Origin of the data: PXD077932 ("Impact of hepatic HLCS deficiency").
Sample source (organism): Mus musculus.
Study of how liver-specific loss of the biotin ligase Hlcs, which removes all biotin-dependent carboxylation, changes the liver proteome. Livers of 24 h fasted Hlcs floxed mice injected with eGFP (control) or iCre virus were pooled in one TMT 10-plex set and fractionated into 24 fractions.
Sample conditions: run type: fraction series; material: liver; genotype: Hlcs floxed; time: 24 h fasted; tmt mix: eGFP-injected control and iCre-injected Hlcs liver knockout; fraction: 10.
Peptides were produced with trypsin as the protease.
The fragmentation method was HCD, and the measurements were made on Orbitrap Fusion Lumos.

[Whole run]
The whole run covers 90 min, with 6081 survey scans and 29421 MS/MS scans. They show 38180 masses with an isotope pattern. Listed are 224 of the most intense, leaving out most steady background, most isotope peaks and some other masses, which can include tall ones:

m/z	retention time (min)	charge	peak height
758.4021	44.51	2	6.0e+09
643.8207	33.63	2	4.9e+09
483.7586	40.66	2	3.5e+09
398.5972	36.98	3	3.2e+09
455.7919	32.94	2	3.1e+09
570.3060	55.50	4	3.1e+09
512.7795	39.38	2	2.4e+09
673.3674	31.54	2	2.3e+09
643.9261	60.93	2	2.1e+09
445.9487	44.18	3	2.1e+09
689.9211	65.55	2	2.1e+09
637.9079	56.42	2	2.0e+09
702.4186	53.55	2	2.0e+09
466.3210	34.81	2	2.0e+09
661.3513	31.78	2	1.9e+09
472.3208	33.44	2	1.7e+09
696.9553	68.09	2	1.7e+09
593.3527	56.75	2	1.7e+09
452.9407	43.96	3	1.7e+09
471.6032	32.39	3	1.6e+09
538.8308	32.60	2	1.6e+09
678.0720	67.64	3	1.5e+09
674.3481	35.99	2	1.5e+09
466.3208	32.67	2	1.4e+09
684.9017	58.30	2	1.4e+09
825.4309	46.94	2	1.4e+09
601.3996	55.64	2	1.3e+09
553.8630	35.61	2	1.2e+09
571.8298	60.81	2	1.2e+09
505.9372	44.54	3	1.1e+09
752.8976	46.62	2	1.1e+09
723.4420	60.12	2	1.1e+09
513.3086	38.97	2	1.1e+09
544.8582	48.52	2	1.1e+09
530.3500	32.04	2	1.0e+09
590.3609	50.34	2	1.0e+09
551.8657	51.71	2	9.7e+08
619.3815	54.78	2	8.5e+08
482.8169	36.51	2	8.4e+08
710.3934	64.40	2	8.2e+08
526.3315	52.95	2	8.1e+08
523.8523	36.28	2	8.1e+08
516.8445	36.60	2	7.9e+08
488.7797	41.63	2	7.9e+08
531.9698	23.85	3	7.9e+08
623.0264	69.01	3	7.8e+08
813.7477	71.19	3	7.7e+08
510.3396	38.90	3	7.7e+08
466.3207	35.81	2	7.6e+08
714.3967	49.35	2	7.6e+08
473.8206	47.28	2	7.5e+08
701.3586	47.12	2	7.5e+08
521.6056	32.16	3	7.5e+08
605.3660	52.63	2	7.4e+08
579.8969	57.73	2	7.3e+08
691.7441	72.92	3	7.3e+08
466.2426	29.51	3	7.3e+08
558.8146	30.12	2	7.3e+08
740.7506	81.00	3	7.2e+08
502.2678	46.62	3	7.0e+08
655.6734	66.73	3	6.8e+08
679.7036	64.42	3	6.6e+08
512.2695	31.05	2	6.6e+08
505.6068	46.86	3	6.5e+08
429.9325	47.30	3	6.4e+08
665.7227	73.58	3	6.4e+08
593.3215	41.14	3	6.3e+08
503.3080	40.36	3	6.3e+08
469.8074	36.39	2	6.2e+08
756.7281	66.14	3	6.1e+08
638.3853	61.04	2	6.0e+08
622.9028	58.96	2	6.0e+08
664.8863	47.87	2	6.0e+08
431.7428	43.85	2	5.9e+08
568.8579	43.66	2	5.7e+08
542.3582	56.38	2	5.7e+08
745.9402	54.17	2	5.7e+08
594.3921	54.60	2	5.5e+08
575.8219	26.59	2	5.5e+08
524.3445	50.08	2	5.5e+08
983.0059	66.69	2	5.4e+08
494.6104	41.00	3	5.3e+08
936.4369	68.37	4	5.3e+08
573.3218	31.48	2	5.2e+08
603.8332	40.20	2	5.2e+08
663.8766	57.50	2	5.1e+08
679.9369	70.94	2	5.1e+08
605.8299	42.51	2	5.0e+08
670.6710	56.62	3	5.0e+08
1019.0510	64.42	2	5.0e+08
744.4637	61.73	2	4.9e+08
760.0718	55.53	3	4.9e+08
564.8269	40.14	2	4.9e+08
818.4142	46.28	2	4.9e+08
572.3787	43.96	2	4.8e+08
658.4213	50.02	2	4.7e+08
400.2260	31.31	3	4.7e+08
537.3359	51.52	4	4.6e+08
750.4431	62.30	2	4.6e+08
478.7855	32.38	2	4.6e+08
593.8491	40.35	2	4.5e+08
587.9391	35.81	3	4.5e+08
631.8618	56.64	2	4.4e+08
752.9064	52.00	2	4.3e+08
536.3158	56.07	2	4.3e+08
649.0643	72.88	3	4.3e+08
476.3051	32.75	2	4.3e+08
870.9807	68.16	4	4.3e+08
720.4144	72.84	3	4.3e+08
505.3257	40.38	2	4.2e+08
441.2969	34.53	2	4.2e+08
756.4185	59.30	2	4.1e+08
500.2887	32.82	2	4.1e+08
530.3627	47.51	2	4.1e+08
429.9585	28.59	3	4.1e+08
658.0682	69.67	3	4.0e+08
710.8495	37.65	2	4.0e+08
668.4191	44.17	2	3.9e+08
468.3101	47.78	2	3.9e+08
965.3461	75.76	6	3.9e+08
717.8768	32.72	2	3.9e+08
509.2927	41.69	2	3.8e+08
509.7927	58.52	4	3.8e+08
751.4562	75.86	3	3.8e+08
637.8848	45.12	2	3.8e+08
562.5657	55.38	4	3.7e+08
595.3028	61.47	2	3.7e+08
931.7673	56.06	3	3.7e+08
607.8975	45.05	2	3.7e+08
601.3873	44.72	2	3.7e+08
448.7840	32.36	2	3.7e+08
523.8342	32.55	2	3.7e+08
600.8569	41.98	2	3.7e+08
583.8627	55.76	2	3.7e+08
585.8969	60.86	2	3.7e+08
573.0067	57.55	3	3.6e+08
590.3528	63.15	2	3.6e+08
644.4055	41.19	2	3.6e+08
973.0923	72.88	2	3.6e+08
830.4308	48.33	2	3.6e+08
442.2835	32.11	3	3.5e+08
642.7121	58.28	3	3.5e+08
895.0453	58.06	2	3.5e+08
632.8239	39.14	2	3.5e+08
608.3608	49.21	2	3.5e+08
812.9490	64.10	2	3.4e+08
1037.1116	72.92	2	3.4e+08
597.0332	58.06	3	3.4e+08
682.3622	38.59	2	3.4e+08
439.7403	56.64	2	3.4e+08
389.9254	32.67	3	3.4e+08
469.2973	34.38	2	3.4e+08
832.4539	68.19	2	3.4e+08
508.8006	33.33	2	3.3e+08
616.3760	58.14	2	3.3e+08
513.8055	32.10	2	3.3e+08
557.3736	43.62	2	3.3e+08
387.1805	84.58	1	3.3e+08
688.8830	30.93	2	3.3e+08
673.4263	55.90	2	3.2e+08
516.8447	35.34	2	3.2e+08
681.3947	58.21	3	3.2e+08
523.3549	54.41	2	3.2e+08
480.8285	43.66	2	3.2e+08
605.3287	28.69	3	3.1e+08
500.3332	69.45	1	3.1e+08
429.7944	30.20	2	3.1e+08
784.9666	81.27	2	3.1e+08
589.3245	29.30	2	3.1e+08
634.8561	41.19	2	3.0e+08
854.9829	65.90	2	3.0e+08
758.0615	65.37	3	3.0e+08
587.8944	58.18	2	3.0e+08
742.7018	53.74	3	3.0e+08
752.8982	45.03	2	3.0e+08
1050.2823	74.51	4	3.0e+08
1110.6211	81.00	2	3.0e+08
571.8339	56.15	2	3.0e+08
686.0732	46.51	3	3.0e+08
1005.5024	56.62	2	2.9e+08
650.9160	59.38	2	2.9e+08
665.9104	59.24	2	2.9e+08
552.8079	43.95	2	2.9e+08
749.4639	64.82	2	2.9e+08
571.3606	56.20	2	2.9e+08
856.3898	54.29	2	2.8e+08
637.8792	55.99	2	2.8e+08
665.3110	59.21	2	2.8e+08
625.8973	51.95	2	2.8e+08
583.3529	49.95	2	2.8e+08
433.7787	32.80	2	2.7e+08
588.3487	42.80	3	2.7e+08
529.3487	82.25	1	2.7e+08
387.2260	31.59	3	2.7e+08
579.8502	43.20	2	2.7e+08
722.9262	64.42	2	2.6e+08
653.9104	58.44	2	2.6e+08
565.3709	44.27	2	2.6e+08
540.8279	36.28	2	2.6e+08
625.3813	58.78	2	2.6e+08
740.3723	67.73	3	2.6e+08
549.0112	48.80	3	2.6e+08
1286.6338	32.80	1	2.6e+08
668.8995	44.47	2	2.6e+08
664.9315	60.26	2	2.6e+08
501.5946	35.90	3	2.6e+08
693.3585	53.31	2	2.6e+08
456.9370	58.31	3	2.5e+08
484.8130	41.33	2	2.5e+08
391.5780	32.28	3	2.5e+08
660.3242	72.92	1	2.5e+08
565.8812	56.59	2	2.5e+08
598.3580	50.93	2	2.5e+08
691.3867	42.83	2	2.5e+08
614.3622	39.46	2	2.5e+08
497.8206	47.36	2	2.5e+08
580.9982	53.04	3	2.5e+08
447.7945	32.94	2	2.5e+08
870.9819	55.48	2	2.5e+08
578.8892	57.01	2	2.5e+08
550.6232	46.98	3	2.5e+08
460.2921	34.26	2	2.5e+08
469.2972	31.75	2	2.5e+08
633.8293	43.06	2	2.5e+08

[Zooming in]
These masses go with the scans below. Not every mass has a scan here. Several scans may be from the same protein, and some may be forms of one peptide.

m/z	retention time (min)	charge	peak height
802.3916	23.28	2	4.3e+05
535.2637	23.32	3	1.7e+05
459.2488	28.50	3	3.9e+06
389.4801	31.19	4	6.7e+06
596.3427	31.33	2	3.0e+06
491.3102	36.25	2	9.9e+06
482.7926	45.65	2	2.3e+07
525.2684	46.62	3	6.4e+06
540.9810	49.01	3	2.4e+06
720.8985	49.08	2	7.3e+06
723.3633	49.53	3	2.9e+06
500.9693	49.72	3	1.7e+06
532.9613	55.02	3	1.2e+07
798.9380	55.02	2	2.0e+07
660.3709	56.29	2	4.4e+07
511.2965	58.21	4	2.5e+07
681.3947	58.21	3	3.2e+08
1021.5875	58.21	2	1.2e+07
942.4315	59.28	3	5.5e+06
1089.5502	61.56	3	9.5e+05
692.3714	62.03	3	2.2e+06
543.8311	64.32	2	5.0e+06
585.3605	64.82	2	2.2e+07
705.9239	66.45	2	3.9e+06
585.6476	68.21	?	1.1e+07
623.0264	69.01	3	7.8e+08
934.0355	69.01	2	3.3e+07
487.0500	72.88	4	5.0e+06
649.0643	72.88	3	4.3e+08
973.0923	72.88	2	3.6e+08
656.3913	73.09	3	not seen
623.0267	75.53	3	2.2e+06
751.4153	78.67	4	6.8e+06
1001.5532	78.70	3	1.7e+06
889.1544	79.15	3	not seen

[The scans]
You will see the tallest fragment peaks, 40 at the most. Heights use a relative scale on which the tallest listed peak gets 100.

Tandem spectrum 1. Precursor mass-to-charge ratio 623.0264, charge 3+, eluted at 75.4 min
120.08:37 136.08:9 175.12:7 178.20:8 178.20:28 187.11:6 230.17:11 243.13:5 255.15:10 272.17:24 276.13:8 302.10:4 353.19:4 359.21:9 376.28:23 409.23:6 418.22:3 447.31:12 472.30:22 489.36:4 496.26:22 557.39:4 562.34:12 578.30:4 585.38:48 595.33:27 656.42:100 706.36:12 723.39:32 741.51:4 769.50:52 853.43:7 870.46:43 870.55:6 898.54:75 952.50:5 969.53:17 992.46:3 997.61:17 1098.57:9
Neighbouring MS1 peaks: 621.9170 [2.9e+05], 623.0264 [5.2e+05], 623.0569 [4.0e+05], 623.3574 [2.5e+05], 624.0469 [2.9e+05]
Rank 1: [+229.1629]-ELLALEVFQVSHPR
Assignment confidence: very high
Other contenders: none found
From: Maleylacetoacetate isomerase (Gstz1, Q9WVL0)
What each peak is:
y(1): 175.12
y(2): 272.17
y(3): 409.23
y(4): 496.26
y(5): 595.33
y(6): 723.39
y(7): 870.46
y(8): 969.53
y(9): 1098.57
b(1): 359.21
b(2): 472.30
b(3): 585.38
b(4): 656.42
b(5): 769.50
b(6): 898.54
b(7): 997.61
y(2)-NH3: 255.15
y(5)-NH3: 578.30
y(6)-NH3: 706.36
y(6)-H2O++: 353.19
y(7)-NH3: 853.43
y(8)-NH3: 952.50
a(3): 557.39
a(5): 741.51
a(6): 870.55
internal-VS: 187.11
internal-LE: 243.13
internal-FQ: 276.13
Imm-F: 120.08
tag ion: 230.17

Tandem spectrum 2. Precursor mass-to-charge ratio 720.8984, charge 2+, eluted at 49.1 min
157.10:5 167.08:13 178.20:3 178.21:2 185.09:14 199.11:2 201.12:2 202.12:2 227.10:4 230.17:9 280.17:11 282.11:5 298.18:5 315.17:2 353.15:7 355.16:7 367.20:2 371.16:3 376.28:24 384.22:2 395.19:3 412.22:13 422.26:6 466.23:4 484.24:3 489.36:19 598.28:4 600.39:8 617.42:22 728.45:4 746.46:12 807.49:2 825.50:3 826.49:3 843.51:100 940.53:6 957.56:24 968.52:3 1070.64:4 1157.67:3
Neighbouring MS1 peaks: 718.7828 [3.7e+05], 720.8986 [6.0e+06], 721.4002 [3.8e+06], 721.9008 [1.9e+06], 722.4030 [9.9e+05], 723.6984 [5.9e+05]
Rank 1: ADPSLNPEQLK[+229.1629]
Assignment confidence: very high
Other contenders: none found
From: Protein kinase C and casein kinase substrate in neurons protein 2 (Pacsin2, Q9WVE8)
What each peak is:
y(1): 376.28
y(2): 489.36
y(3): 617.42
y(4): 746.46
y(5): 843.51
y(5)++: 422.26
y(6): 957.56
y(7): 1070.64
y(8): 1157.67
b(4): 371.16
b(5): 484.24
b(6): 598.28
y(3)-NH3: 600.39
y(4)-H2O: 728.45
y(5)-H2O: 825.50
y(5)-NH3: 826.49
y(6)-NH3: 940.53
b(4)-H2O: 353.15
b(5)-H2O: 466.23
internal-PS-CO: 157.10
internal-PS-H2O: 167.08
internal-PS: 185.09
internal-PE-CO: 199.11
internal-SL: 201.12
internal-PE: 227.10
internal-PSL-H2O: 280.17
internal-PSL: 298.18
internal-SLN: 315.17
internal-PEQ: 355.16
internal-PSLN: 412.22
tag ion: 230.17

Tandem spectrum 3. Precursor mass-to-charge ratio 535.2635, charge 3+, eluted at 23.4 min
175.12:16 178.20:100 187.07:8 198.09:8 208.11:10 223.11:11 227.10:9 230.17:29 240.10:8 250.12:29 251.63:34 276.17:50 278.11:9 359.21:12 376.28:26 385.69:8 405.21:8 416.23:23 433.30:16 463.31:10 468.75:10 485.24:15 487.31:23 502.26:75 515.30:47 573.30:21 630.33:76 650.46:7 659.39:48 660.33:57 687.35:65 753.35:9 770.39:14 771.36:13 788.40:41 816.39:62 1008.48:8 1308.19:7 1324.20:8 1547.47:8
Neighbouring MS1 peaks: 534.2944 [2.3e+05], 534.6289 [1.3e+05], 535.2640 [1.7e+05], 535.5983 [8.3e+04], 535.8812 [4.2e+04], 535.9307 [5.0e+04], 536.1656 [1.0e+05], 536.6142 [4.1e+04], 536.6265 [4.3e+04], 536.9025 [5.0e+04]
Rank 1: [+229.1629]-EGVDGEQSAPETR
Assignment confidence: very high
Other contenders: none found
From: SAM and SH3 domain-containing protein 1 (Sash1, P59808)
What each peak is:
y(1): 175.12
y(2): 276.17
y(3): 405.21
y(4): 502.26
y(4)++: 251.63
y(5): 573.30
y(6): 660.33
y(7): 788.40
b(1): 359.21
b(2): 416.23
b(3): 515.30
b(4): 630.33
b(5): 687.35
b(6): 816.39
y(4)-NH3: 485.24
y(7)-H2O: 770.39
y(7)-NH3: 771.36
y(7)-H2O++: 385.69
a(3): 487.31
internal-GE: 187.07
internal-PE: 227.10
tag ion: 230.17

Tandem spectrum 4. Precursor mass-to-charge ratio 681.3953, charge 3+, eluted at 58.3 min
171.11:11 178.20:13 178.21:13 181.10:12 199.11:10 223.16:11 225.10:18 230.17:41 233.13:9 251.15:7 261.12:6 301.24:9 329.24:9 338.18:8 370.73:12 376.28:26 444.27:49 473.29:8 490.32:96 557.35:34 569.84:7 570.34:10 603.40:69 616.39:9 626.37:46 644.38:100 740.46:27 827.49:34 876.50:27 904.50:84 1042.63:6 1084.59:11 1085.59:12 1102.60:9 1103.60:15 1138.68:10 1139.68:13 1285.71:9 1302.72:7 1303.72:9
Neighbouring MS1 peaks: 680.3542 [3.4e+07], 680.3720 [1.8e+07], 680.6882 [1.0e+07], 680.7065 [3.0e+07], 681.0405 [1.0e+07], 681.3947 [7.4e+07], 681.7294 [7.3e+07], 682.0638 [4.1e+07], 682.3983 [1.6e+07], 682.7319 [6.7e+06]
Rank 1: [+229.1629]-VDLSPYPTISHINK[+229.1629]
Assignment confidence: very high
Other contenders: none found
From: Maleylacetoacetate isomerase (Gstz1, Q9WVL0)
What each peak is:
y(1): 376.28
y(2): 490.32
y(3): 603.40
y(4): 740.46
y(4)++: 370.73
y(5): 827.49
y(8): 1138.68
y(8)++: 569.84
b(1): 329.24
b(2): 444.27
b(3): 557.35
b(4): 644.38
b(6): 904.50
b(8): 1102.60
b(10): 1302.72
y(2)-NH3: 473.29
b(4)-H2O: 626.37
b(8)-H2O: 1084.59
a(1): 301.24
a(4): 616.39
a(6): 876.50
internal-PT-CO: 171.11
internal-PT-H2O: 181.10
internal-PT: 199.11
internal-HI-CO: 223.16
internal-SH: 225.10
internal-PY-CO: 233.13
internal-HI: 251.15
internal-PY: 261.12
internal-ISH: 338.18
tag ion: 230.17
b(8)-H2O M+1: 1085.59
y(8) M+1: 1139.68
b(10) M+1: 1303.72

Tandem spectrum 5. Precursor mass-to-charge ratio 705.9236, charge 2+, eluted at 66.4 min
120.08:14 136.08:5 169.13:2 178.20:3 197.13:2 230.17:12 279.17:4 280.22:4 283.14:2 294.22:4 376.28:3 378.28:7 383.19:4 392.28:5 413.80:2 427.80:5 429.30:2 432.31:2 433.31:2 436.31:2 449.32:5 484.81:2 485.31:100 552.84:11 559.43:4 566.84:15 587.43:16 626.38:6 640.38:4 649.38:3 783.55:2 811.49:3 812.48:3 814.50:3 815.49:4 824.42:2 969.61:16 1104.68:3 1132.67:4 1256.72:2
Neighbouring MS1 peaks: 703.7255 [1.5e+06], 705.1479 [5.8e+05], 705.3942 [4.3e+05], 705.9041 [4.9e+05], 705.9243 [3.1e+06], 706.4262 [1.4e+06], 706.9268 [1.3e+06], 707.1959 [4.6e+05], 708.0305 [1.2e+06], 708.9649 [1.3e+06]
Rank 1: [+229.1629]-K[+229.1629]PVADYFL
Assignment confidence: very high
Other contenders: none found
From: Serine/threonine-protein phosphatase 4 catalytic subunit (Ppp4c, P97470)
What each peak is:
y(2): 279.17
y(7): 824.42
b(1): 587.43
b(3): 783.55
b(4)++: 427.80
b(5): 969.61
b(5)++: 485.31
b(6): 1132.67
b(6)++: 566.84
b(7)++: 640.38
a(1): 559.43
a(6): 1104.68
internal-PV-CO: 169.13
internal-PV: 197.13
internal-PVAD: 383.19
Imm-F: 120.08
Imm-Y: 136.08
tag ion: 230.17

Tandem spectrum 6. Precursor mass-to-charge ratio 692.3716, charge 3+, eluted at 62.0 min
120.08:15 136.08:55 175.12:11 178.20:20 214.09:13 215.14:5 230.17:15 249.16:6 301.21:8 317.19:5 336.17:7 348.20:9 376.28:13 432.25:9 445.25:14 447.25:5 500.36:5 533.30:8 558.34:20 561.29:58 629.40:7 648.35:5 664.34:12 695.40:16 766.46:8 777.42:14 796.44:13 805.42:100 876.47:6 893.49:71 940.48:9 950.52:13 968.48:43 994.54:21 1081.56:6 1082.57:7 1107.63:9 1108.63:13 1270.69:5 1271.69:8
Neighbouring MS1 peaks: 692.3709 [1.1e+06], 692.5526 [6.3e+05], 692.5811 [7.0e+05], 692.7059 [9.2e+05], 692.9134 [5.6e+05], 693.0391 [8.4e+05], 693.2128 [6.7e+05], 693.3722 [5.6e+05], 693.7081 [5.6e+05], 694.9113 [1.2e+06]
Rank 1: [+229.1629]-AMEMLYITPTHIQAAR
Assignment confidence: very high
Other contenders: none found
From: Carnitine O-palmitoyltransferase 1, liver isoform (Cpt1a, P97742)
What each peak is:
y(1): 175.12
y(3): 317.19
y(4): 445.25
y(5): 558.34
y(6): 695.40
y(6)++: 348.20
y(7): 796.44
y(8): 893.49
y(8)++: 447.25
y(9): 994.54
y(10): 1107.63
y(11): 1270.69
b(1): 301.21
b(2): 432.25
b(3): 561.29
b(5): 805.42
b(6): 968.48
b(7): 1081.56
y(8)-NH3: 876.47
a(3): 533.30
a(5): 777.42
a(6): 940.48
internal-IT: 215.14
internal-PTH: 336.17
internal-PTHIQA: 648.35
Imm-Y: 136.08
tag ion: 230.17
b(7) M+1: 1082.57
y(11) M+1: 1271.69

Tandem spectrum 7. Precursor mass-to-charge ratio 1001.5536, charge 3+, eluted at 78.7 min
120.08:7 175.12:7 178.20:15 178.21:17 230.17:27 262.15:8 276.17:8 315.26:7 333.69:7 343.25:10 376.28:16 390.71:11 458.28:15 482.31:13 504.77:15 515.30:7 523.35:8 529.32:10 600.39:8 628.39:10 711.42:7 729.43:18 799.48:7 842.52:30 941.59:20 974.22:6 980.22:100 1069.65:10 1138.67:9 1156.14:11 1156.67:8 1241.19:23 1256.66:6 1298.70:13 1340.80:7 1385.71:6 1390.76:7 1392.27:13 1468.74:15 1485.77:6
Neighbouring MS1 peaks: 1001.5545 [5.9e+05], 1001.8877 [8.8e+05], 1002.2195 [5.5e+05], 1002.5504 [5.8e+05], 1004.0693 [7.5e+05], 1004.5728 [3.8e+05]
Rank 1: [+229.1629]-IDGITIVQSLAIM[+15.9949]EYLEETRPIPR
Assignment confidence: very high
Other contenders: none found
From: Maleylacetoacetate isomerase (Gstz1, Q9WVL0)
What each peak is:
y(1): 175.12
y(4): 482.31
b(1): 343.25
b(2): 458.28
b(3): 515.30
b(4): 628.39
b(5): 729.43
b(6): 842.52
b(7): 941.59
b(8): 1069.65
b(9): 1156.67
b(11): 1340.80
y(10)-NH3: 1256.66
y(11)-NH3: 1385.71
y(12)-CH4SO: 1485.77
b(5)-H2O: 711.42
b(9)-H2O: 1138.67
a(1): 315.26
a(4): 600.39
precursor-CH4SO+++: 980.22
tag ion: 230.17

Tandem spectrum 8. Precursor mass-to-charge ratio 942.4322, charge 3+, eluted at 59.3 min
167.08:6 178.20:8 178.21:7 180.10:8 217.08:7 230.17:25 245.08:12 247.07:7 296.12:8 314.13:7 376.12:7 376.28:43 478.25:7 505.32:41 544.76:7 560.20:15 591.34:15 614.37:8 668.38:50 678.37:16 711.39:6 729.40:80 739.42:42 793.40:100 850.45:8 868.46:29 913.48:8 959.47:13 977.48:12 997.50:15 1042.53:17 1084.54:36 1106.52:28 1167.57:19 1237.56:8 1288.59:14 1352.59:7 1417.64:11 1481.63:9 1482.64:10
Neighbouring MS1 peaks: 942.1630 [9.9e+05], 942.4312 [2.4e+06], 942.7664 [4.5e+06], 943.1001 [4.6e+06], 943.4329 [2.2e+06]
Rank 1: [+229.1629]-M[+15.9949]TLSDPSEMDELM[+15.9949]SEEAYEK[+229.1629]
Assignment confidence: very high
Other contenders: none found
From: Glycine cleavage system H protein, mitochondrial (Gcsh, Q91WK5)
What each peak is:
y(1): 376.28
y(2): 505.32
y(3): 668.38
y(4): 739.42
y(5): 868.46
y(6): 997.50
y(7): 1084.54
b(2): 478.25
b(3): 591.34
b(4): 678.37
b(5): 793.40
b(7): 977.48
b(8): 1106.52
b(9): 1237.56
b(10): 1352.59
b(11): 1481.63
y(5)-H2O: 850.45
y(8)-CH4SO: 1167.57
b(4)-CH4SO: 614.37
b(5)-CH4SO: 729.40
b(7)-CH4SO: 913.48
b(7)-H2O: 959.47
b(8)-CH4SO: 1042.53
b(10)-CH4SO: 1288.59
b(11)-CH4SO: 1417.64
internal-SE: 217.08
internal-DE: 245.08
internal-MD: 247.07
internal-PSE-H2O: 296.12
internal-PSE: 314.13
internal-EMD: 376.12
internal-PSEMD: 560.20
tag ion: 230.17
b(11) M+1: 1482.64

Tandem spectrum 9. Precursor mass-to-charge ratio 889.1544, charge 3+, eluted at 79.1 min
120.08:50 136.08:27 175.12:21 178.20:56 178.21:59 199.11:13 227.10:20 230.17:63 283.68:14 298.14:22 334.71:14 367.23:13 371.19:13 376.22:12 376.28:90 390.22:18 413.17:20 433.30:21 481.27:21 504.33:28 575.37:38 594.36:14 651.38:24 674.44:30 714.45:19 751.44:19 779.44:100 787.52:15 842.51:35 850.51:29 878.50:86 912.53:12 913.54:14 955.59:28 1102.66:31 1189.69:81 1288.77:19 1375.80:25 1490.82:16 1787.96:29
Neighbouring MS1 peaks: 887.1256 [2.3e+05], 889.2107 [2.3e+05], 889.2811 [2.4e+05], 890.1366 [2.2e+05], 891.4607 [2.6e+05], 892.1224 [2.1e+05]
Rank 1: [+229.1629]-HNLGQVPEADSVSFLQELLALR
Assignment confidence: very high
Other contenders: none found
From: E3 ubiquitin-protein ligase TRIM47 (Trim47, Q8C0E3)
What each peak is:
y(1): 175.12
y(6): 714.45
y(7): 842.51
y(8): 955.59
y(9): 1102.66
y(10): 1189.69
y(11): 1288.77
y(12): 1375.80
y(13): 1490.82
y(16): 1787.96
b(1): 367.23
b(2): 481.27
b(3): 594.36
b(4): 651.38
b(5): 779.44
b(5)++: 390.22
b(6): 878.50
a(5): 751.44
a(6): 850.51
internal-PE-CO: 199.11
internal-PE: 227.10
internal-PEA: 298.14
internal-LQE: 371.19
internal-PEAD: 413.17
Imm-F: 120.08
tag ion: 230.17

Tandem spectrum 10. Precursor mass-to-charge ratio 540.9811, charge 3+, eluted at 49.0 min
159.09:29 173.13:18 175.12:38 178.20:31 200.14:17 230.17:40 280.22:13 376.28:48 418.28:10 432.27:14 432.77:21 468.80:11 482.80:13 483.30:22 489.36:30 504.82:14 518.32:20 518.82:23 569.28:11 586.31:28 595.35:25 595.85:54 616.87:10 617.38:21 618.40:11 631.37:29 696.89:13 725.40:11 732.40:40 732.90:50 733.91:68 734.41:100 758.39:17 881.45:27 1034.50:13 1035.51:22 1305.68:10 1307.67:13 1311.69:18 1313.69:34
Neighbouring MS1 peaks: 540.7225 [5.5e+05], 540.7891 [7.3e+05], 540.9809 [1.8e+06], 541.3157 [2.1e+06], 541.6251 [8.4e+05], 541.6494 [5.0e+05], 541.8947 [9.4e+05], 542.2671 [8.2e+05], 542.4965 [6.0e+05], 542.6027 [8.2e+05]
Rank 1: [+229.1629]-K[+229.1629]FETAPGAWR
Assignment confidence: very high
Other contenders: none found
From: Ubiquitin-associated protein 2-like (Ubap2l, Q80X50)
What each peak is:
y(1): 175.12
y(5): 586.31
y(7): 758.39
y(9): 1034.50
b(3)++: 432.27
b(4)++: 482.80
b(5)++: 518.32
b(7)++: 595.35
y(5)-NH3: 569.28
Imm-W: 159.09
tag ion: 230.17
b(5)++ M+1: 518.82

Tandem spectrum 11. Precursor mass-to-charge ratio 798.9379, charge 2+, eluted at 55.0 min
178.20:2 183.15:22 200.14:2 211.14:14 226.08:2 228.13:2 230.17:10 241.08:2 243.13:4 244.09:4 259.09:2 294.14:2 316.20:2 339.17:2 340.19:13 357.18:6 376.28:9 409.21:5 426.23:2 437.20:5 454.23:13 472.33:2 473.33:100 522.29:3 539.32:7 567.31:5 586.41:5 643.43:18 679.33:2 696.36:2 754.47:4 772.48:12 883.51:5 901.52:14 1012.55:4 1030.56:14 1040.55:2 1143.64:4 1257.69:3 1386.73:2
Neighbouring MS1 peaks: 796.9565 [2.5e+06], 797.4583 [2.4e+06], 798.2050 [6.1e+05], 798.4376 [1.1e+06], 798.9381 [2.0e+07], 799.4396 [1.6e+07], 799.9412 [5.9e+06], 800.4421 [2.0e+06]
Rank 1: PLENLEEEGLPK[+229.1629]
Assignment confidence: very high
Other contenders: none found
From: 26S proteasome non-ATPase regulatory subunit 6 (Psmd6, Q99JI4)
What each peak is:
y(1): 376.28
y(2): 473.33
y(3): 586.41
y(4): 643.43
y(5): 772.48
y(6): 901.52
y(7): 1030.56
y(8): 1143.64
y(9): 1257.69
y(10): 1386.73
b(2): 211.14
b(3): 340.19
b(4): 454.23
b(5): 567.31
b(6): 696.36
y(5)-H2O: 754.47
y(6)-H2O: 883.51
y(7)-H2O: 1012.55
b(4)-NH3: 437.20
b(6)-NH3: 679.33
a(2): 183.15
a(4): 426.23
a(5): 539.32
internal-NL-CO: 200.14
internal-EN-H2O: 226.08
internal-NL: 228.13
internal-EE-H2O: 241.08
internal-LE: 243.13
internal-EN: 244.09
internal-EE: 259.09
internal-LEN-H2O: 339.17
internal-LEN: 357.18
tag ion: 230.17

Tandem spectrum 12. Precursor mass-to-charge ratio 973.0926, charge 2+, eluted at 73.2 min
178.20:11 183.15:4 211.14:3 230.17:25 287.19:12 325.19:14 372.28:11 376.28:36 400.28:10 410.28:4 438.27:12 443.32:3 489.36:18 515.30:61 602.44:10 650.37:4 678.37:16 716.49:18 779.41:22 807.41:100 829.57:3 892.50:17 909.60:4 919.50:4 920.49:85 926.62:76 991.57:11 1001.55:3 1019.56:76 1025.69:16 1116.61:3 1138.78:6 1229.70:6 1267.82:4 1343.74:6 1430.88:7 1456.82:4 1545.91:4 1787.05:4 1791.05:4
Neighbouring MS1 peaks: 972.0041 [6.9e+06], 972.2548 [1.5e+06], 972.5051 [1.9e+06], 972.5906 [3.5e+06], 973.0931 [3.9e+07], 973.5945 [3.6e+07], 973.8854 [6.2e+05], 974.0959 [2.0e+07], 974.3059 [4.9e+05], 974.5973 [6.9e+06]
Rank 1: [+229.1629]-GIDYEIVPINLIK[+229.1629]
Assignment confidence: very high
Other contenders: none found
From: Maleylacetoacetate isomerase (Gstz1, Q9WVL0)
What each peak is:
y(1): 376.28
y(2): 489.36
y(3): 602.44
y(4): 716.49
y(5): 829.57
y(6): 926.62
y(7): 1025.69
y(8): 1138.78
y(9): 1267.82
y(10): 1430.88
y(11): 1545.91
b(1): 287.19
b(2): 400.28
b(3): 515.30
b(4): 678.37
b(5): 807.41
b(6): 920.49
b(7): 1019.56
b(8): 1116.61
b(9): 1229.70
b(10): 1343.74
b(11): 1456.82
y(6)-NH3: 909.60
b(7)-H2O: 1001.55
a(2): 372.28
a(4): 650.37
a(5): 779.41
a(6): 892.50
a(7): 991.57
internal-PI-CO: 183.15
internal-PI: 211.14
internal-PIN: 325.19
internal-PINL: 438.27
tag ion: 230.17

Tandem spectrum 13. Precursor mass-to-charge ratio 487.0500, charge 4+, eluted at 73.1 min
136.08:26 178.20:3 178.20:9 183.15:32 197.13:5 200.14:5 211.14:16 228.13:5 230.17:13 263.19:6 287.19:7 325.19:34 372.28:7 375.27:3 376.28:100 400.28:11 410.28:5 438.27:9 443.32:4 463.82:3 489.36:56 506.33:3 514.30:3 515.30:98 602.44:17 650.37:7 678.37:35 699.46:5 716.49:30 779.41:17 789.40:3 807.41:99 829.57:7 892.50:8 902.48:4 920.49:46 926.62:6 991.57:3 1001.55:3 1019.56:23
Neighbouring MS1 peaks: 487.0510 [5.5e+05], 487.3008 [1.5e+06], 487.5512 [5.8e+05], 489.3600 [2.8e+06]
The same neutral mass as scan 12, at another charge and at about the same time. The peaks in common include that scan's b(6), b(7), y(1), y(2), y(3), y(4), y(5) and y(6).
Rank 1: [+229.1629]-GIDYEIVPINLIK[+229.1629]
Assignment confidence: very high
Other contenders: none found
From: Maleylacetoacetate isomerase (Gstz1, Q9WVL0)
What each peak is:
y(1): 376.28
y(2): 489.36
y(3): 602.44
y(4): 716.49
y(5): 829.57
y(6): 926.62
y(6)++: 463.82
b(1): 287.19
b(2): 400.28
b(3): 515.30
b(4): 678.37
b(5): 807.41
b(6): 920.49
b(7): 1019.56
y(4)-NH3: 699.46
b(5)-H2O: 789.40
b(6)-H2O: 902.48
b(7)-H2O: 1001.55
a(2): 372.28
a(4): 650.37
a(5): 779.41
a(6): 892.50
a(7): 991.57
internal-PI-CO: 183.15
internal-VP: 197.13
internal-IN-CO: 200.14
internal-PI: 211.14
internal-IN: 228.13
internal-PIN: 325.19
internal-PINL: 438.27
Imm-Y: 136.08
tag ion: 230.17

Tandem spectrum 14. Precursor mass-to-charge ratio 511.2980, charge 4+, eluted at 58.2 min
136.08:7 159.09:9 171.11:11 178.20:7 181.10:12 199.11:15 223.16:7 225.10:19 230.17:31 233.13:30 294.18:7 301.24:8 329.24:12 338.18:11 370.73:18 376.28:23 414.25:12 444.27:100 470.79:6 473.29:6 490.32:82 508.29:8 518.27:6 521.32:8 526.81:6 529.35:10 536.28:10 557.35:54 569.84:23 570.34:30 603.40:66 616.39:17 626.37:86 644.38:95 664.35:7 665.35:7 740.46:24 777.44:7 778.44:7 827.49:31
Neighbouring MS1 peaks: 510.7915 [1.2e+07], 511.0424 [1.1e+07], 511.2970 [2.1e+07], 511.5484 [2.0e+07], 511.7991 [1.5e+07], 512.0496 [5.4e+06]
The same neutral mass as scan 4, at another charge and at about the same time. Recurring here: scan 4's b(4), y(1), y(2), y(3), y(4), y(4)++, y(5) and y(8)++.
Rank 1: [+229.1629]-VDLSPYPTISHINK[+229.1629]
Assignment confidence: very high
Other contenders: none found
From: Maleylacetoacetate isomerase (Gstz1, Q9WVL0)
What each peak is:
y(1): 376.28
y(2): 490.32
y(3): 603.40
y(4): 740.46
y(4)++: 370.73
y(5): 827.49
y(5)++: 414.25
y(6)++: 470.79
y(7)++: 521.32
y(8)++: 569.84
b(1): 329.24
b(2): 444.27
b(3): 557.35
b(4): 644.38
y(2)-NH3: 473.29
b(4)-H2O: 626.37
a(1): 301.24
a(3): 529.35
a(4): 616.39
internal-PT-CO: 171.11
internal-PT-H2O: 181.10
internal-PT: 199.11
internal-SH: 225.10
internal-ISH: 338.18
internal-PTISH: 536.28
Imm-Y: 136.08
tag ion: 230.17
y(8)++ M+1: 570.34

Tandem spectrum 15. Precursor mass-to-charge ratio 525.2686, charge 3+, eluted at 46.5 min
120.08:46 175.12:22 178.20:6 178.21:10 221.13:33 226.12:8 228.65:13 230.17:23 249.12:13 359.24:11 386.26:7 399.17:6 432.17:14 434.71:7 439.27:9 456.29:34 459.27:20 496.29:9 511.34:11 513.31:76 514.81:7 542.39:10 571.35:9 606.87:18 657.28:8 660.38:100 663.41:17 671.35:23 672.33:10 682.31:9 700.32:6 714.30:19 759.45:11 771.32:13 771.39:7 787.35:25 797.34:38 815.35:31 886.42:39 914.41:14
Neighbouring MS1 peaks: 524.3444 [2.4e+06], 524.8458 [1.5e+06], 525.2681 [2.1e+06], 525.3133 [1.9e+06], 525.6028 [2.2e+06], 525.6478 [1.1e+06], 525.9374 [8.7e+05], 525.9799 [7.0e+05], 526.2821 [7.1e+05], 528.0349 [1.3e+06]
Rank 1: DC[+57.0215]RPGAGTVFGPALR
Assignment confidence: very high
Other contenders: none found
From: Steryl-sulfatase (Sts, P50427)
What each peak is:
y(1): 175.12
y(3): 359.24
y(4): 456.29
y(4)++: 228.65
y(5): 513.31
y(6): 660.38
y(7): 759.45
y(9)++: 459.27
b(3): 432.17
b(6): 657.28
b(7): 714.30
b(8): 815.35
b(9): 914.41
y(4)-NH3: 439.27
y(5)-NH3: 496.29
b(8)-H2O: 797.34
b(8)-H2O++: 399.17
a(8): 787.35
a(9): 886.42
internal-PGA: 226.12
Imm-F: 120.08

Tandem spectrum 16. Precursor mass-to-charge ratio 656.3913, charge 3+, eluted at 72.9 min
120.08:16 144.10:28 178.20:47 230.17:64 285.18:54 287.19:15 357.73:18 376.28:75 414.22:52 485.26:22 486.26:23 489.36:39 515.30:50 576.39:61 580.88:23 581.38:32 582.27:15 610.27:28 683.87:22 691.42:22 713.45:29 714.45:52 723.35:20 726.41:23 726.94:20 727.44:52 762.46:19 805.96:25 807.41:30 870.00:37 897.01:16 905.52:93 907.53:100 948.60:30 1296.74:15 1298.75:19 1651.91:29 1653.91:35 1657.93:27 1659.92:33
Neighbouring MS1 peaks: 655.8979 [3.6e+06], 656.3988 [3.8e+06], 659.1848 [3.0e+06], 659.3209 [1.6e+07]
Rank 1: unidentified

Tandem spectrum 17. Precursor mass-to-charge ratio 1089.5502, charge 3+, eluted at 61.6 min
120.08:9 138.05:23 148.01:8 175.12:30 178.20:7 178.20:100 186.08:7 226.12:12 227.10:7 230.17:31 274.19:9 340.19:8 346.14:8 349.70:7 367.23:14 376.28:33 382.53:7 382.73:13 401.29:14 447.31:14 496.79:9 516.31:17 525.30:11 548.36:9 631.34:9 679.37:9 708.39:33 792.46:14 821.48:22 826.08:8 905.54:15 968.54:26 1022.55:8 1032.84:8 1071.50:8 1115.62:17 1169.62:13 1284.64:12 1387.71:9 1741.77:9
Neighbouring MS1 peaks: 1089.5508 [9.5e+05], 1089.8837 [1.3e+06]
Rank 1: unknown

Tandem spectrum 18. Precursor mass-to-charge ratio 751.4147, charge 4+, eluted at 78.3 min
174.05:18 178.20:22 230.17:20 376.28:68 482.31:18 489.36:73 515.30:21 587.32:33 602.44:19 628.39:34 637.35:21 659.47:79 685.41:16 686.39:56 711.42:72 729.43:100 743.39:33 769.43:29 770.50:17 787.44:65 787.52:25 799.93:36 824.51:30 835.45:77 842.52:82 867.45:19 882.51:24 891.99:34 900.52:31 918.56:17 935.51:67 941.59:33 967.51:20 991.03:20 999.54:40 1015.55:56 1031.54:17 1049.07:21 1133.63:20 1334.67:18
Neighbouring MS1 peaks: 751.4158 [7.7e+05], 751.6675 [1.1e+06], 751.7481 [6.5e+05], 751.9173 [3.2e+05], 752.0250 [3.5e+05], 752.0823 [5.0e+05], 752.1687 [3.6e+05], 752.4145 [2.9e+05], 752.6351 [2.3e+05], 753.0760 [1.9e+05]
The same neutral mass as scan 7, in a different charge state and at about the same time. The peaks in common include scan 7's b(3), b(4), b(5), b(6), b(7) and y(4).
Rank 1: [+229.1629]-IDGITIVQSLAIM[+15.9949]EYLEETRPIPR
Assignment confidence: high
Other contenders: none found
From: Maleylacetoacetate isomerase (Gstz1, Q9WVL0)
What each peak is:
y(4): 482.31
y(10)++: 637.35
y(14)++: 867.45
y(16)++: 967.51
y(17)++: 1031.54
b(3): 515.30
b(4): 628.39
b(5): 729.43
b(6): 842.52
b(7): 941.59
y(14)-CH4SO++: 835.45
y(16)-CH4SO++: 935.51
y(17)-CH4SO++: 999.54
b(5)-H2O: 711.42
b(6)-H2O: 824.51
tag ion: 230.17

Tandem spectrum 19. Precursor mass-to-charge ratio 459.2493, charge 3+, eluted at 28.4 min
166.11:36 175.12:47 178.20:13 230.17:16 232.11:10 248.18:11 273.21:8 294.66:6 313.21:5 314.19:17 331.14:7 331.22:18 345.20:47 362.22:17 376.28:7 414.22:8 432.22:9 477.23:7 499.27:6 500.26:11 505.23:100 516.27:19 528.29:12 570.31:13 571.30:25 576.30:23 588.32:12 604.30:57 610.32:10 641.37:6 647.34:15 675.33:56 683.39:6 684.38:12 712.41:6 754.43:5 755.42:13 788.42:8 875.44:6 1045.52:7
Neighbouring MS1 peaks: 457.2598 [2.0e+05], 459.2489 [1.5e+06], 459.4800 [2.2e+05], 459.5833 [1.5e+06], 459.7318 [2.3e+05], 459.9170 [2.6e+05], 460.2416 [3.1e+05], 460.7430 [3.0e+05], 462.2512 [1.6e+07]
Rank 1: [+229.1629]-N[+0.9840]C[+57.0215]VAIAADRR
Assignment confidence: very high
Other contenders: none found
From: Proteasome subunit beta type-3 (Psmb3, Q9R1P1)
What each peak is:
y(1): 175.12
y(2): 331.22
y(2)++: 166.11
y(5): 588.32
y(5)++: 294.66
y(9)++: 516.27
b(1): 345.20
b(2): 505.23
b(3): 604.30
b(4): 675.33
b(5): 788.42
b(8): 1045.52
y(2)-H2O: 313.21
y(2)-NH3: 314.19
y(4)-H2O: 499.27
y(4)-NH3: 500.26
y(5)-H2O: 570.31
y(5)-NH3: 571.30
y(6)-H2O: 683.39
y(6)-NH3: 684.38
y(7)-H2O: 754.43
y(7)-NH3: 755.42
a(2): 477.23
a(3): 576.30
a(4): 647.34
internal-C[+57.0215]VA: 331.14
tag ion: 230.17

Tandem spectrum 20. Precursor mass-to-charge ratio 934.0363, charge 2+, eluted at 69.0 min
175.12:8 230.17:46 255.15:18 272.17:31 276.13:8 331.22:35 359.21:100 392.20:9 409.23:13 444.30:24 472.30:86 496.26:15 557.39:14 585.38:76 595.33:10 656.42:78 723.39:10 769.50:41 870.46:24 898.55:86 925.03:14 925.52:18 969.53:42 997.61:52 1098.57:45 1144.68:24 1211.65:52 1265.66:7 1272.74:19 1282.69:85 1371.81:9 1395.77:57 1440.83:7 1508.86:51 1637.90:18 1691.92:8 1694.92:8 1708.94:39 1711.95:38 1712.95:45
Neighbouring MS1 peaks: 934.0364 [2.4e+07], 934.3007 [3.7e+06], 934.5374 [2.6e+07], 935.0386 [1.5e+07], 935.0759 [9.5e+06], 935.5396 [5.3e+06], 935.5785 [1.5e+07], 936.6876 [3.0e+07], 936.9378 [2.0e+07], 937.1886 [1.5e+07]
The same neutral mass as scan 1, at another charge, but 6 min earlier. The peaks in common include that scan's y(2), y(3), y(4), y(5), y(6), y(7), y(8) and y(9).
Rank 1: [+229.1629]-ELLALEVFQVSHPR
Assignment confidence: very high
Other contenders: none found
From: Maleylacetoacetate isomerase (Gstz1, Q9WVL0)
What each peak is:
y(1): 175.12
y(2): 272.17
y(3): 409.23
y(4): 496.26
y(5): 595.33
y(6): 723.39
y(7): 870.46
y(8): 969.53
y(9): 1098.57
y(10): 1211.65
y(11): 1282.69
y(12): 1395.77
y(13): 1508.86
b(1): 359.21
b(2): 472.30
b(3): 585.38
b(4): 656.42
b(5): 769.50
b(6): 898.55
b(7): 997.61
b(8): 1144.68
b(9): 1272.74
b(10): 1371.81
y(2)-NH3: 255.15
y(3)-NH3: 392.20
y(11)-NH3: 1265.66
b(11)-H2O: 1440.83
a(1): 331.22
a(2): 444.30
a(3): 557.39
precursor-H2O++: 925.03
precursor-NH3++: 925.52
internal-FQ: 276.13
tag ion: 230.17

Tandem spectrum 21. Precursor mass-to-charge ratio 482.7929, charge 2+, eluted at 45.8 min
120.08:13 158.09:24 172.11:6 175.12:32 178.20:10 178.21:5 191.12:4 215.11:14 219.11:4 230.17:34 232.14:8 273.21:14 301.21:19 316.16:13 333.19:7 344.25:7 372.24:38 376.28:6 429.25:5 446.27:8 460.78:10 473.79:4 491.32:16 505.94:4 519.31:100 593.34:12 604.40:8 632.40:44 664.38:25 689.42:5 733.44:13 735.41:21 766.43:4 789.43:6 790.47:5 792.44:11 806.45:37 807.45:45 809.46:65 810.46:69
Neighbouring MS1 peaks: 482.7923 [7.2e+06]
Rank 1: [+229.1629]-AAFLTGR
Assignment confidence: very high
Other contenders: none found
From: Steryl-sulfatase (Sts, P50427)
What each peak is:
y(1): 175.12
y(2): 232.14
y(3): 333.19
y(4): 446.27
y(5): 593.34
y(6): 664.38
b(1): 301.21
b(2): 372.24
b(3): 519.31
b(4): 632.40
b(5): 733.44
b(6): 790.47
y(1)-NH3: 158.09
y(2)-NH3: 215.11
y(3)-NH3: 316.16
y(4)-NH3: 429.25
a(1): 273.21
a(2): 344.25
a(3): 491.32
a(4): 604.40
precursor-H2O++: 473.79
internal-AF-CO: 191.12
internal-AF: 219.11
Imm-F: 120.08
tag ion: 230.17

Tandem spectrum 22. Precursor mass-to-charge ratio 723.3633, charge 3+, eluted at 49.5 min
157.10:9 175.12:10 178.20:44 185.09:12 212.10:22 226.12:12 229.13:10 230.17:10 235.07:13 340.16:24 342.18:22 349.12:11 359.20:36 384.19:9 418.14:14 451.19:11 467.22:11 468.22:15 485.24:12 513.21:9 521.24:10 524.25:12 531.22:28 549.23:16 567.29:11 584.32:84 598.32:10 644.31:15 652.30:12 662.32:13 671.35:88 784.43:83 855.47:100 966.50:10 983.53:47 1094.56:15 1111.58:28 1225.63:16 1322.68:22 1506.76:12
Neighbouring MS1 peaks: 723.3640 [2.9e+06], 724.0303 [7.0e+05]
Rank 1: unassigned

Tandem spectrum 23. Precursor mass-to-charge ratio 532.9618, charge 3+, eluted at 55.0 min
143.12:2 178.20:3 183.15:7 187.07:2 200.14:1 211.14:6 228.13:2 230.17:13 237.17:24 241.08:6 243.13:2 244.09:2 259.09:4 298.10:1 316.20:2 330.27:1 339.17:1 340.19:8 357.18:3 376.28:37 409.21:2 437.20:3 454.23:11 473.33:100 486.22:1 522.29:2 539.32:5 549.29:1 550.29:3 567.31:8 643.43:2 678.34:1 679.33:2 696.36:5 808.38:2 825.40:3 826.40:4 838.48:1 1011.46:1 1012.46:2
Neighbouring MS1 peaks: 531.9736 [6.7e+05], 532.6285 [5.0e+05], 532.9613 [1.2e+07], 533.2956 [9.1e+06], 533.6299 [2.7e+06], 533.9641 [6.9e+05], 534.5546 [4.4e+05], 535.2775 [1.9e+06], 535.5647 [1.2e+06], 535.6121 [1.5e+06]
The same neutral mass as scan 11, in a different charge state and at about the same time. Shared peaks include that scan's b(2), b(3), b(4), b(5), b(6), y(1), y(2) and y(4).
Rank 1: PLENLEEEGLPK[+229.1629]
Assignment confidence: very high
Other contenders: none found
From: 26S proteasome non-ATPase regulatory subunit 6 (Psmd6, Q99JI4)
What each peak is:
y(1): 376.28
y(2): 473.33
y(2)++: 237.17
y(4): 643.43
b(2): 211.14
b(3): 340.19
b(4): 454.23
b(5): 567.31
b(6): 696.36
b(7): 825.40
b(9): 1011.46
b(4)-NH3: 437.20
b(5)-NH3: 550.29
b(6)-H2O: 678.34
b(6)-NH3: 679.33
b(7)-NH3: 808.38
a(2): 183.15
a(5): 539.32
internal-EG: 187.07
internal-NL-CO: 200.14
internal-NL: 228.13
internal-EE-H2O: 241.08
internal-LE: 243.13
internal-EN: 244.09
internal-EE: 259.09
internal-LEN-H2O: 339.17
internal-LEN: 357.18
internal-ENLE: 486.22
tag ion: 230.17

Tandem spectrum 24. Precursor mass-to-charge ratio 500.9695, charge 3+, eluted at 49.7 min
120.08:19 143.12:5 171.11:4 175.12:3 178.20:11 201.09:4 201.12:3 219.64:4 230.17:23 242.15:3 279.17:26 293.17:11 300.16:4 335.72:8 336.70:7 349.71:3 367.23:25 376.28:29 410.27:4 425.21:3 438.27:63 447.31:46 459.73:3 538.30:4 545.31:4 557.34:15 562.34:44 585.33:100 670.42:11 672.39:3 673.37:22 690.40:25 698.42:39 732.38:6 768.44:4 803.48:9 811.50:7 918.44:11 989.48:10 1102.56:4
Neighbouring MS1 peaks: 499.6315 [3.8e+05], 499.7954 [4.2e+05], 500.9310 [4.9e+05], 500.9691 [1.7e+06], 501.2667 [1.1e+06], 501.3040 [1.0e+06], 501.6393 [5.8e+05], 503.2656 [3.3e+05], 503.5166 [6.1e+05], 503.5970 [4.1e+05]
Rank 1: [+229.1629]-HAFILQDAK[+229.1629]
Assignment confidence: very high
Other contenders: none found
From: Complement C2 (Gm20547, B8JJN0)
What each peak is:
y(1): 376.28
y(2): 447.31
y(3): 562.34
y(4): 690.40
y(5): 803.48
b(1): 367.23
b(2): 438.27
b(2)++: 219.64
b(3): 585.33
b(3)++: 293.17
b(4): 698.42
b(4)++: 349.71
b(5): 811.50
y(4)-H2O: 672.39
y(4)-NH3: 673.37
y(4)-H2O++: 336.70
a(2): 410.27
a(3): 557.34
a(4): 670.42
internal-LQ: 242.15
Imm-F: 120.08
tag ion: 230.17

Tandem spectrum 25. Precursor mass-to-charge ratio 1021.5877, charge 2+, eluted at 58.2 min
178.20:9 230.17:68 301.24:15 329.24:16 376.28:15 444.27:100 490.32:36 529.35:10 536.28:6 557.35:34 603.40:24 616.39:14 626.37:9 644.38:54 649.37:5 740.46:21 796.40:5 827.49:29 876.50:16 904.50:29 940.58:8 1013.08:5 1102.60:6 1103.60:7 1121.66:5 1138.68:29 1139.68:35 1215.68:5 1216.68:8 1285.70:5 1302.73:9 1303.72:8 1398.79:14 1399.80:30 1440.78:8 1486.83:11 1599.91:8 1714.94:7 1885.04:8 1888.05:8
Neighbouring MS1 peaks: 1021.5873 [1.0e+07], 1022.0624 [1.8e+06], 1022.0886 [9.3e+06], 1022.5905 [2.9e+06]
The same neutral mass as scan 14, in a different charge state and at about the same time. Shared peaks include scan 14's b(2), b(3), b(4), y(1), y(2), y(3), y(4) and y(5).
Rank 1: [+229.1629]-VDLSPYPTISHINK[+229.1629]
Assignment confidence: very high
Other contenders: none found
From: Maleylacetoacetate isomerase (Gstz1, Q9WVL0)
What each peak is:
y(1): 376.28
y(2): 490.32
y(3): 603.40
y(4): 740.46
y(5): 827.49
y(6): 940.58
y(8): 1138.68
y(10): 1398.79
b(1): 329.24
b(2): 444.27
b(3): 557.35
b(4): 644.38
b(6): 904.50
b(8): 1102.60
b(9): 1215.68
b(4)-H2O: 626.37
a(1): 301.24
a(3): 529.35
a(4): 616.39
a(6): 876.50
precursor-NH3++: 1013.08
internal-PTISH: 536.28
internal-PTISHI: 649.37
tag ion: 230.17
b(8) M+1: 1103.60
y(8) M+1: 1139.68
b(9) M+1: 1216.68

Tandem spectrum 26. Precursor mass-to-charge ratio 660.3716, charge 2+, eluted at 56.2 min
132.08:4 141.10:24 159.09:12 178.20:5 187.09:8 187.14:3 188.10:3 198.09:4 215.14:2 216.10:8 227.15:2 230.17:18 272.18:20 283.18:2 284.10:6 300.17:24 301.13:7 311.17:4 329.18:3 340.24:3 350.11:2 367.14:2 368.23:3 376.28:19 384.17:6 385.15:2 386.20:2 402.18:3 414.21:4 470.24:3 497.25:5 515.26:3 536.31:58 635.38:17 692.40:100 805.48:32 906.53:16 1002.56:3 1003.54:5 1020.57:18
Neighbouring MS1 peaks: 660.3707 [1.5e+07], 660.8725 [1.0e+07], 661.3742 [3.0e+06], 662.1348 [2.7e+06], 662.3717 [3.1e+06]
Rank 1: LWNTLGVC[+57.0215]K[+229.1629]
Assignment confidence: very high
Other contenders: none found
From: Small ribosomal subunit protein RACK1 (Rack1, P68040)
What each peak is:
y(1): 376.28
y(2): 536.31
y(3): 635.38
y(4): 692.40
y(5): 805.48
y(6): 906.53
y(7): 1020.57
b(2): 300.17
b(3): 414.21
b(4): 515.26
y(7)-H2O: 1002.56
y(7)-NH3: 1003.54
b(4)-H2O: 497.25
a(2): 272.18
internal-TL-CO: 187.14
internal-NT-CO: 188.10
internal-NT-H2O: 198.09
internal-TL: 215.14
internal-NT: 216.10
internal-WN: 301.13
internal-NTL-H2O: 311.17
internal-NTL: 329.18
internal-WNT-H2O: 384.17
internal-NTLG: 386.20
internal-WNT: 402.18
Imm-W: 159.09
tag ion: 230.17

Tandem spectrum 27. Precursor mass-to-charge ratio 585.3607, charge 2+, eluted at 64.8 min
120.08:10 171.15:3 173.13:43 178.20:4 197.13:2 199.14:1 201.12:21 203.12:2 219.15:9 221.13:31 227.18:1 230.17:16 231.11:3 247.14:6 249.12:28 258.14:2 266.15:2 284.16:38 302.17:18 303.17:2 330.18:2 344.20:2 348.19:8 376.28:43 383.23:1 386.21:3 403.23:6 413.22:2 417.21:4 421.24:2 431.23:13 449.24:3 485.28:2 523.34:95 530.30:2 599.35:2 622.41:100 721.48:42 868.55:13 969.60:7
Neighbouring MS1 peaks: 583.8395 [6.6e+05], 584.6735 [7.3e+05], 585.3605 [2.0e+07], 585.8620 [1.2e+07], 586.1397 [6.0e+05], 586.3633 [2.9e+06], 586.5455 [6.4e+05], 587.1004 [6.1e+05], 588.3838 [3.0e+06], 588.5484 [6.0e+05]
Rank 1: SITFVVFK[+229.1629]
Assignment confidence: very high
Other contenders: none found
From: Carnitine O-palmitoyltransferase 1, liver isoform (Cpt1a, P97742)
What each peak is:
y(1): 376.28
y(2): 523.34
y(3): 622.41
y(4): 721.48
y(5): 868.55
y(6): 969.60
b(2): 201.12
b(3): 302.17
b(4): 449.24
b(3)-H2O: 284.16
b(4)-H2O: 431.23
b(5)-H2O: 530.30
a(2): 173.13
a(4): 421.24
internal-VV-CO: 171.15
internal-VV: 199.14
internal-FV-CO: 219.15
internal-TF-CO: 221.13
internal-TF-H2O: 231.11
internal-FV: 247.14
internal-TF: 249.12
internal-TFV-H2O: 330.18
internal-TFV: 348.19
Imm-F: 120.08
tag ion: 230.17

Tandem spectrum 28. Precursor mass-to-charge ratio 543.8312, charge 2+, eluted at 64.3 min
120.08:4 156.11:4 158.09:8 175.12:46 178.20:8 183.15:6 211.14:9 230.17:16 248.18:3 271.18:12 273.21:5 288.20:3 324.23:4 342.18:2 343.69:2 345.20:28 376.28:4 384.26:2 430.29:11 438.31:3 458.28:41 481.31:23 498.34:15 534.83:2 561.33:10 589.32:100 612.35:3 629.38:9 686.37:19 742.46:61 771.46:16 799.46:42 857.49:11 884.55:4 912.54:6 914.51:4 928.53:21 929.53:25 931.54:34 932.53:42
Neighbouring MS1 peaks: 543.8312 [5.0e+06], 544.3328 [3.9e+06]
Rank 1: [+229.1629]-DLMPLLR
Assignment confidence: very high
Other contenders: none found
From: Steryl-sulfatase (Sts, P50427)
What each peak is:
y(1): 175.12
y(2): 288.20
y(4): 498.34
y(5): 629.38
y(6): 742.46
b(1): 345.20
b(2): 458.28
b(3): 589.32
b(4): 686.37
b(5): 799.46
b(6): 912.54
y(1)-NH3: 158.09
y(2)-NH3: 271.18
y(3)-NH3: 384.26
y(4)-NH3: 481.31
y(5)-NH3: 612.35
a(2): 430.29
a(3): 561.33
a(5): 771.46
a(6): 884.55
precursor-H2O++: 534.83
internal-PL-CO: 183.15
internal-PL: 211.14
internal-PLL: 324.23
internal-LMP: 342.18
tag ion: 230.17

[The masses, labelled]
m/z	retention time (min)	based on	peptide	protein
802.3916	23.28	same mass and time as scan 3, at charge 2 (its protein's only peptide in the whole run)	[+229.1629]-EGVDGEQSAPETR	Sash1 (rests on one peptide)
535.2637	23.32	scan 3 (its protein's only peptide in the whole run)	[+229.1629]-EGVDGEQSAPETR	Sash1 (rests on one peptide)
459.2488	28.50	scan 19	[+229.1629]-N[+0.9840]C[+57.0215]VAIAADRR	Psmb3
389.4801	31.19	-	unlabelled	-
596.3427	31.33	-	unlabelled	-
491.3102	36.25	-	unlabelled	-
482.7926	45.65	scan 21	[+229.1629]-AAFLTGR	Sts
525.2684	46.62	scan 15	DC[+57.0215]RPGAGTVFGPALR	Sts
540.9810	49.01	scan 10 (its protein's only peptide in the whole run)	[+229.1629]-K[+229.1629]FETAPGAWR	Ubap2l (rests on one peptide)
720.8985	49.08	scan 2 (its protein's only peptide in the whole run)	ADPSLNPEQLK[+229.1629]	Pacsin2 (rests on one peptide)
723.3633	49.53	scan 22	unlabelled	-
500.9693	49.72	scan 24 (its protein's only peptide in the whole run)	[+229.1629]-HAFILQDAK[+229.1629]	Complement C2 (B8JJN0) (rests on one peptide)
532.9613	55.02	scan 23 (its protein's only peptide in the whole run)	PLENLEEEGLPK[+229.1629]	Psmd6 (rests on one peptide)
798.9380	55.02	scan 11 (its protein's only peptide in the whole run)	PLENLEEEGLPK[+229.1629]	Psmd6 (rests on one peptide)
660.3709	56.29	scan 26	LWNTLGVC[+57.0215]K[+229.1629]	Rack1
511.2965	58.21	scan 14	[+229.1629]-VDLSPYPTISHINK[+229.1629]	Gstz1
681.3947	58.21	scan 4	[+229.1629]-VDLSPYPTISHINK[+229.1629]	Gstz1
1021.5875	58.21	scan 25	[+229.1629]-VDLSPYPTISHINK[+229.1629]	Gstz1
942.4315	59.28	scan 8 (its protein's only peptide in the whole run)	[+229.1629]-M[+15.9949]TLSDPSEMDELM[+15.9949]SEEAYEK[+229.1629]	Gcsh (rests on one peptide)
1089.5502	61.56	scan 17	unlabelled	-
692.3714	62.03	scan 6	[+229.1629]-AMEMLYITPTHIQAAR	Cpt1a
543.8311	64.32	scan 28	[+229.1629]-DLMPLLR	Sts
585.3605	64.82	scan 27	SITFVVFK[+229.1629]	Cpt1a
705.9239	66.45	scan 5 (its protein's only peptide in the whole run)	[+229.1629]-K[+229.1629]PVADYFL	Ppp4c (rests on one peptide)
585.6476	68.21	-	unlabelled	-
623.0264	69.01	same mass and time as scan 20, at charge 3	[+229.1629]-ELLALEVFQVSHPR	Gstz1
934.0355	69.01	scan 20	[+229.1629]-ELLALEVFQVSHPR	Gstz1
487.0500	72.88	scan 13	[+229.1629]-GIDYEIVPINLIK[+229.1629]	Gstz1
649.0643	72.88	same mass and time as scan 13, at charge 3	[+229.1629]-GIDYEIVPINLIK[+229.1629]	Gstz1
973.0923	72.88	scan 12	[+229.1629]-GIDYEIVPINLIK[+229.1629]	Gstz1
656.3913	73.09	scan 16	unlabelled	-
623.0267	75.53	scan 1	[+229.1629]-ELLALEVFQVSHPR	Gstz1
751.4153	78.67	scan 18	[+229.1629]-IDGITIVQSLAIM[+15.9949]EYLEETRPIPR	Gstz1
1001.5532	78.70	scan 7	[+229.1629]-IDGITIVQSLAIM[+15.9949]EYLEETRPIPR	Gstz1
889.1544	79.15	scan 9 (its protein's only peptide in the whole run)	[+229.1629]-HNLGQVPEADSVSFLQELLALR	Trim47 (rests on one peptide)

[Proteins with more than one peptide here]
- Scans 1, 4, 7, 12, 13, 14, 18, 20 and 25: 4 peptides of Maleylacetoacetate isomerase (Gstz1, Q9WVL0). These scans cover residues 28-40, 64-87 and 178-205 of its 216 residues.
- Scans 6 and 27: 2 peptides of Carnitine O-palmitoyltransferase 1, liver isoform (Cpt1a, P97742). These scans cover residues 256-271 and 456-463 of its 773 residues.
- Scans 15, 21 and 28: 3 peptides of Steryl-sulfatase (Sts, P50427). These scans cover residues 88-94, 177-191 and 433-439 of its 624 residues.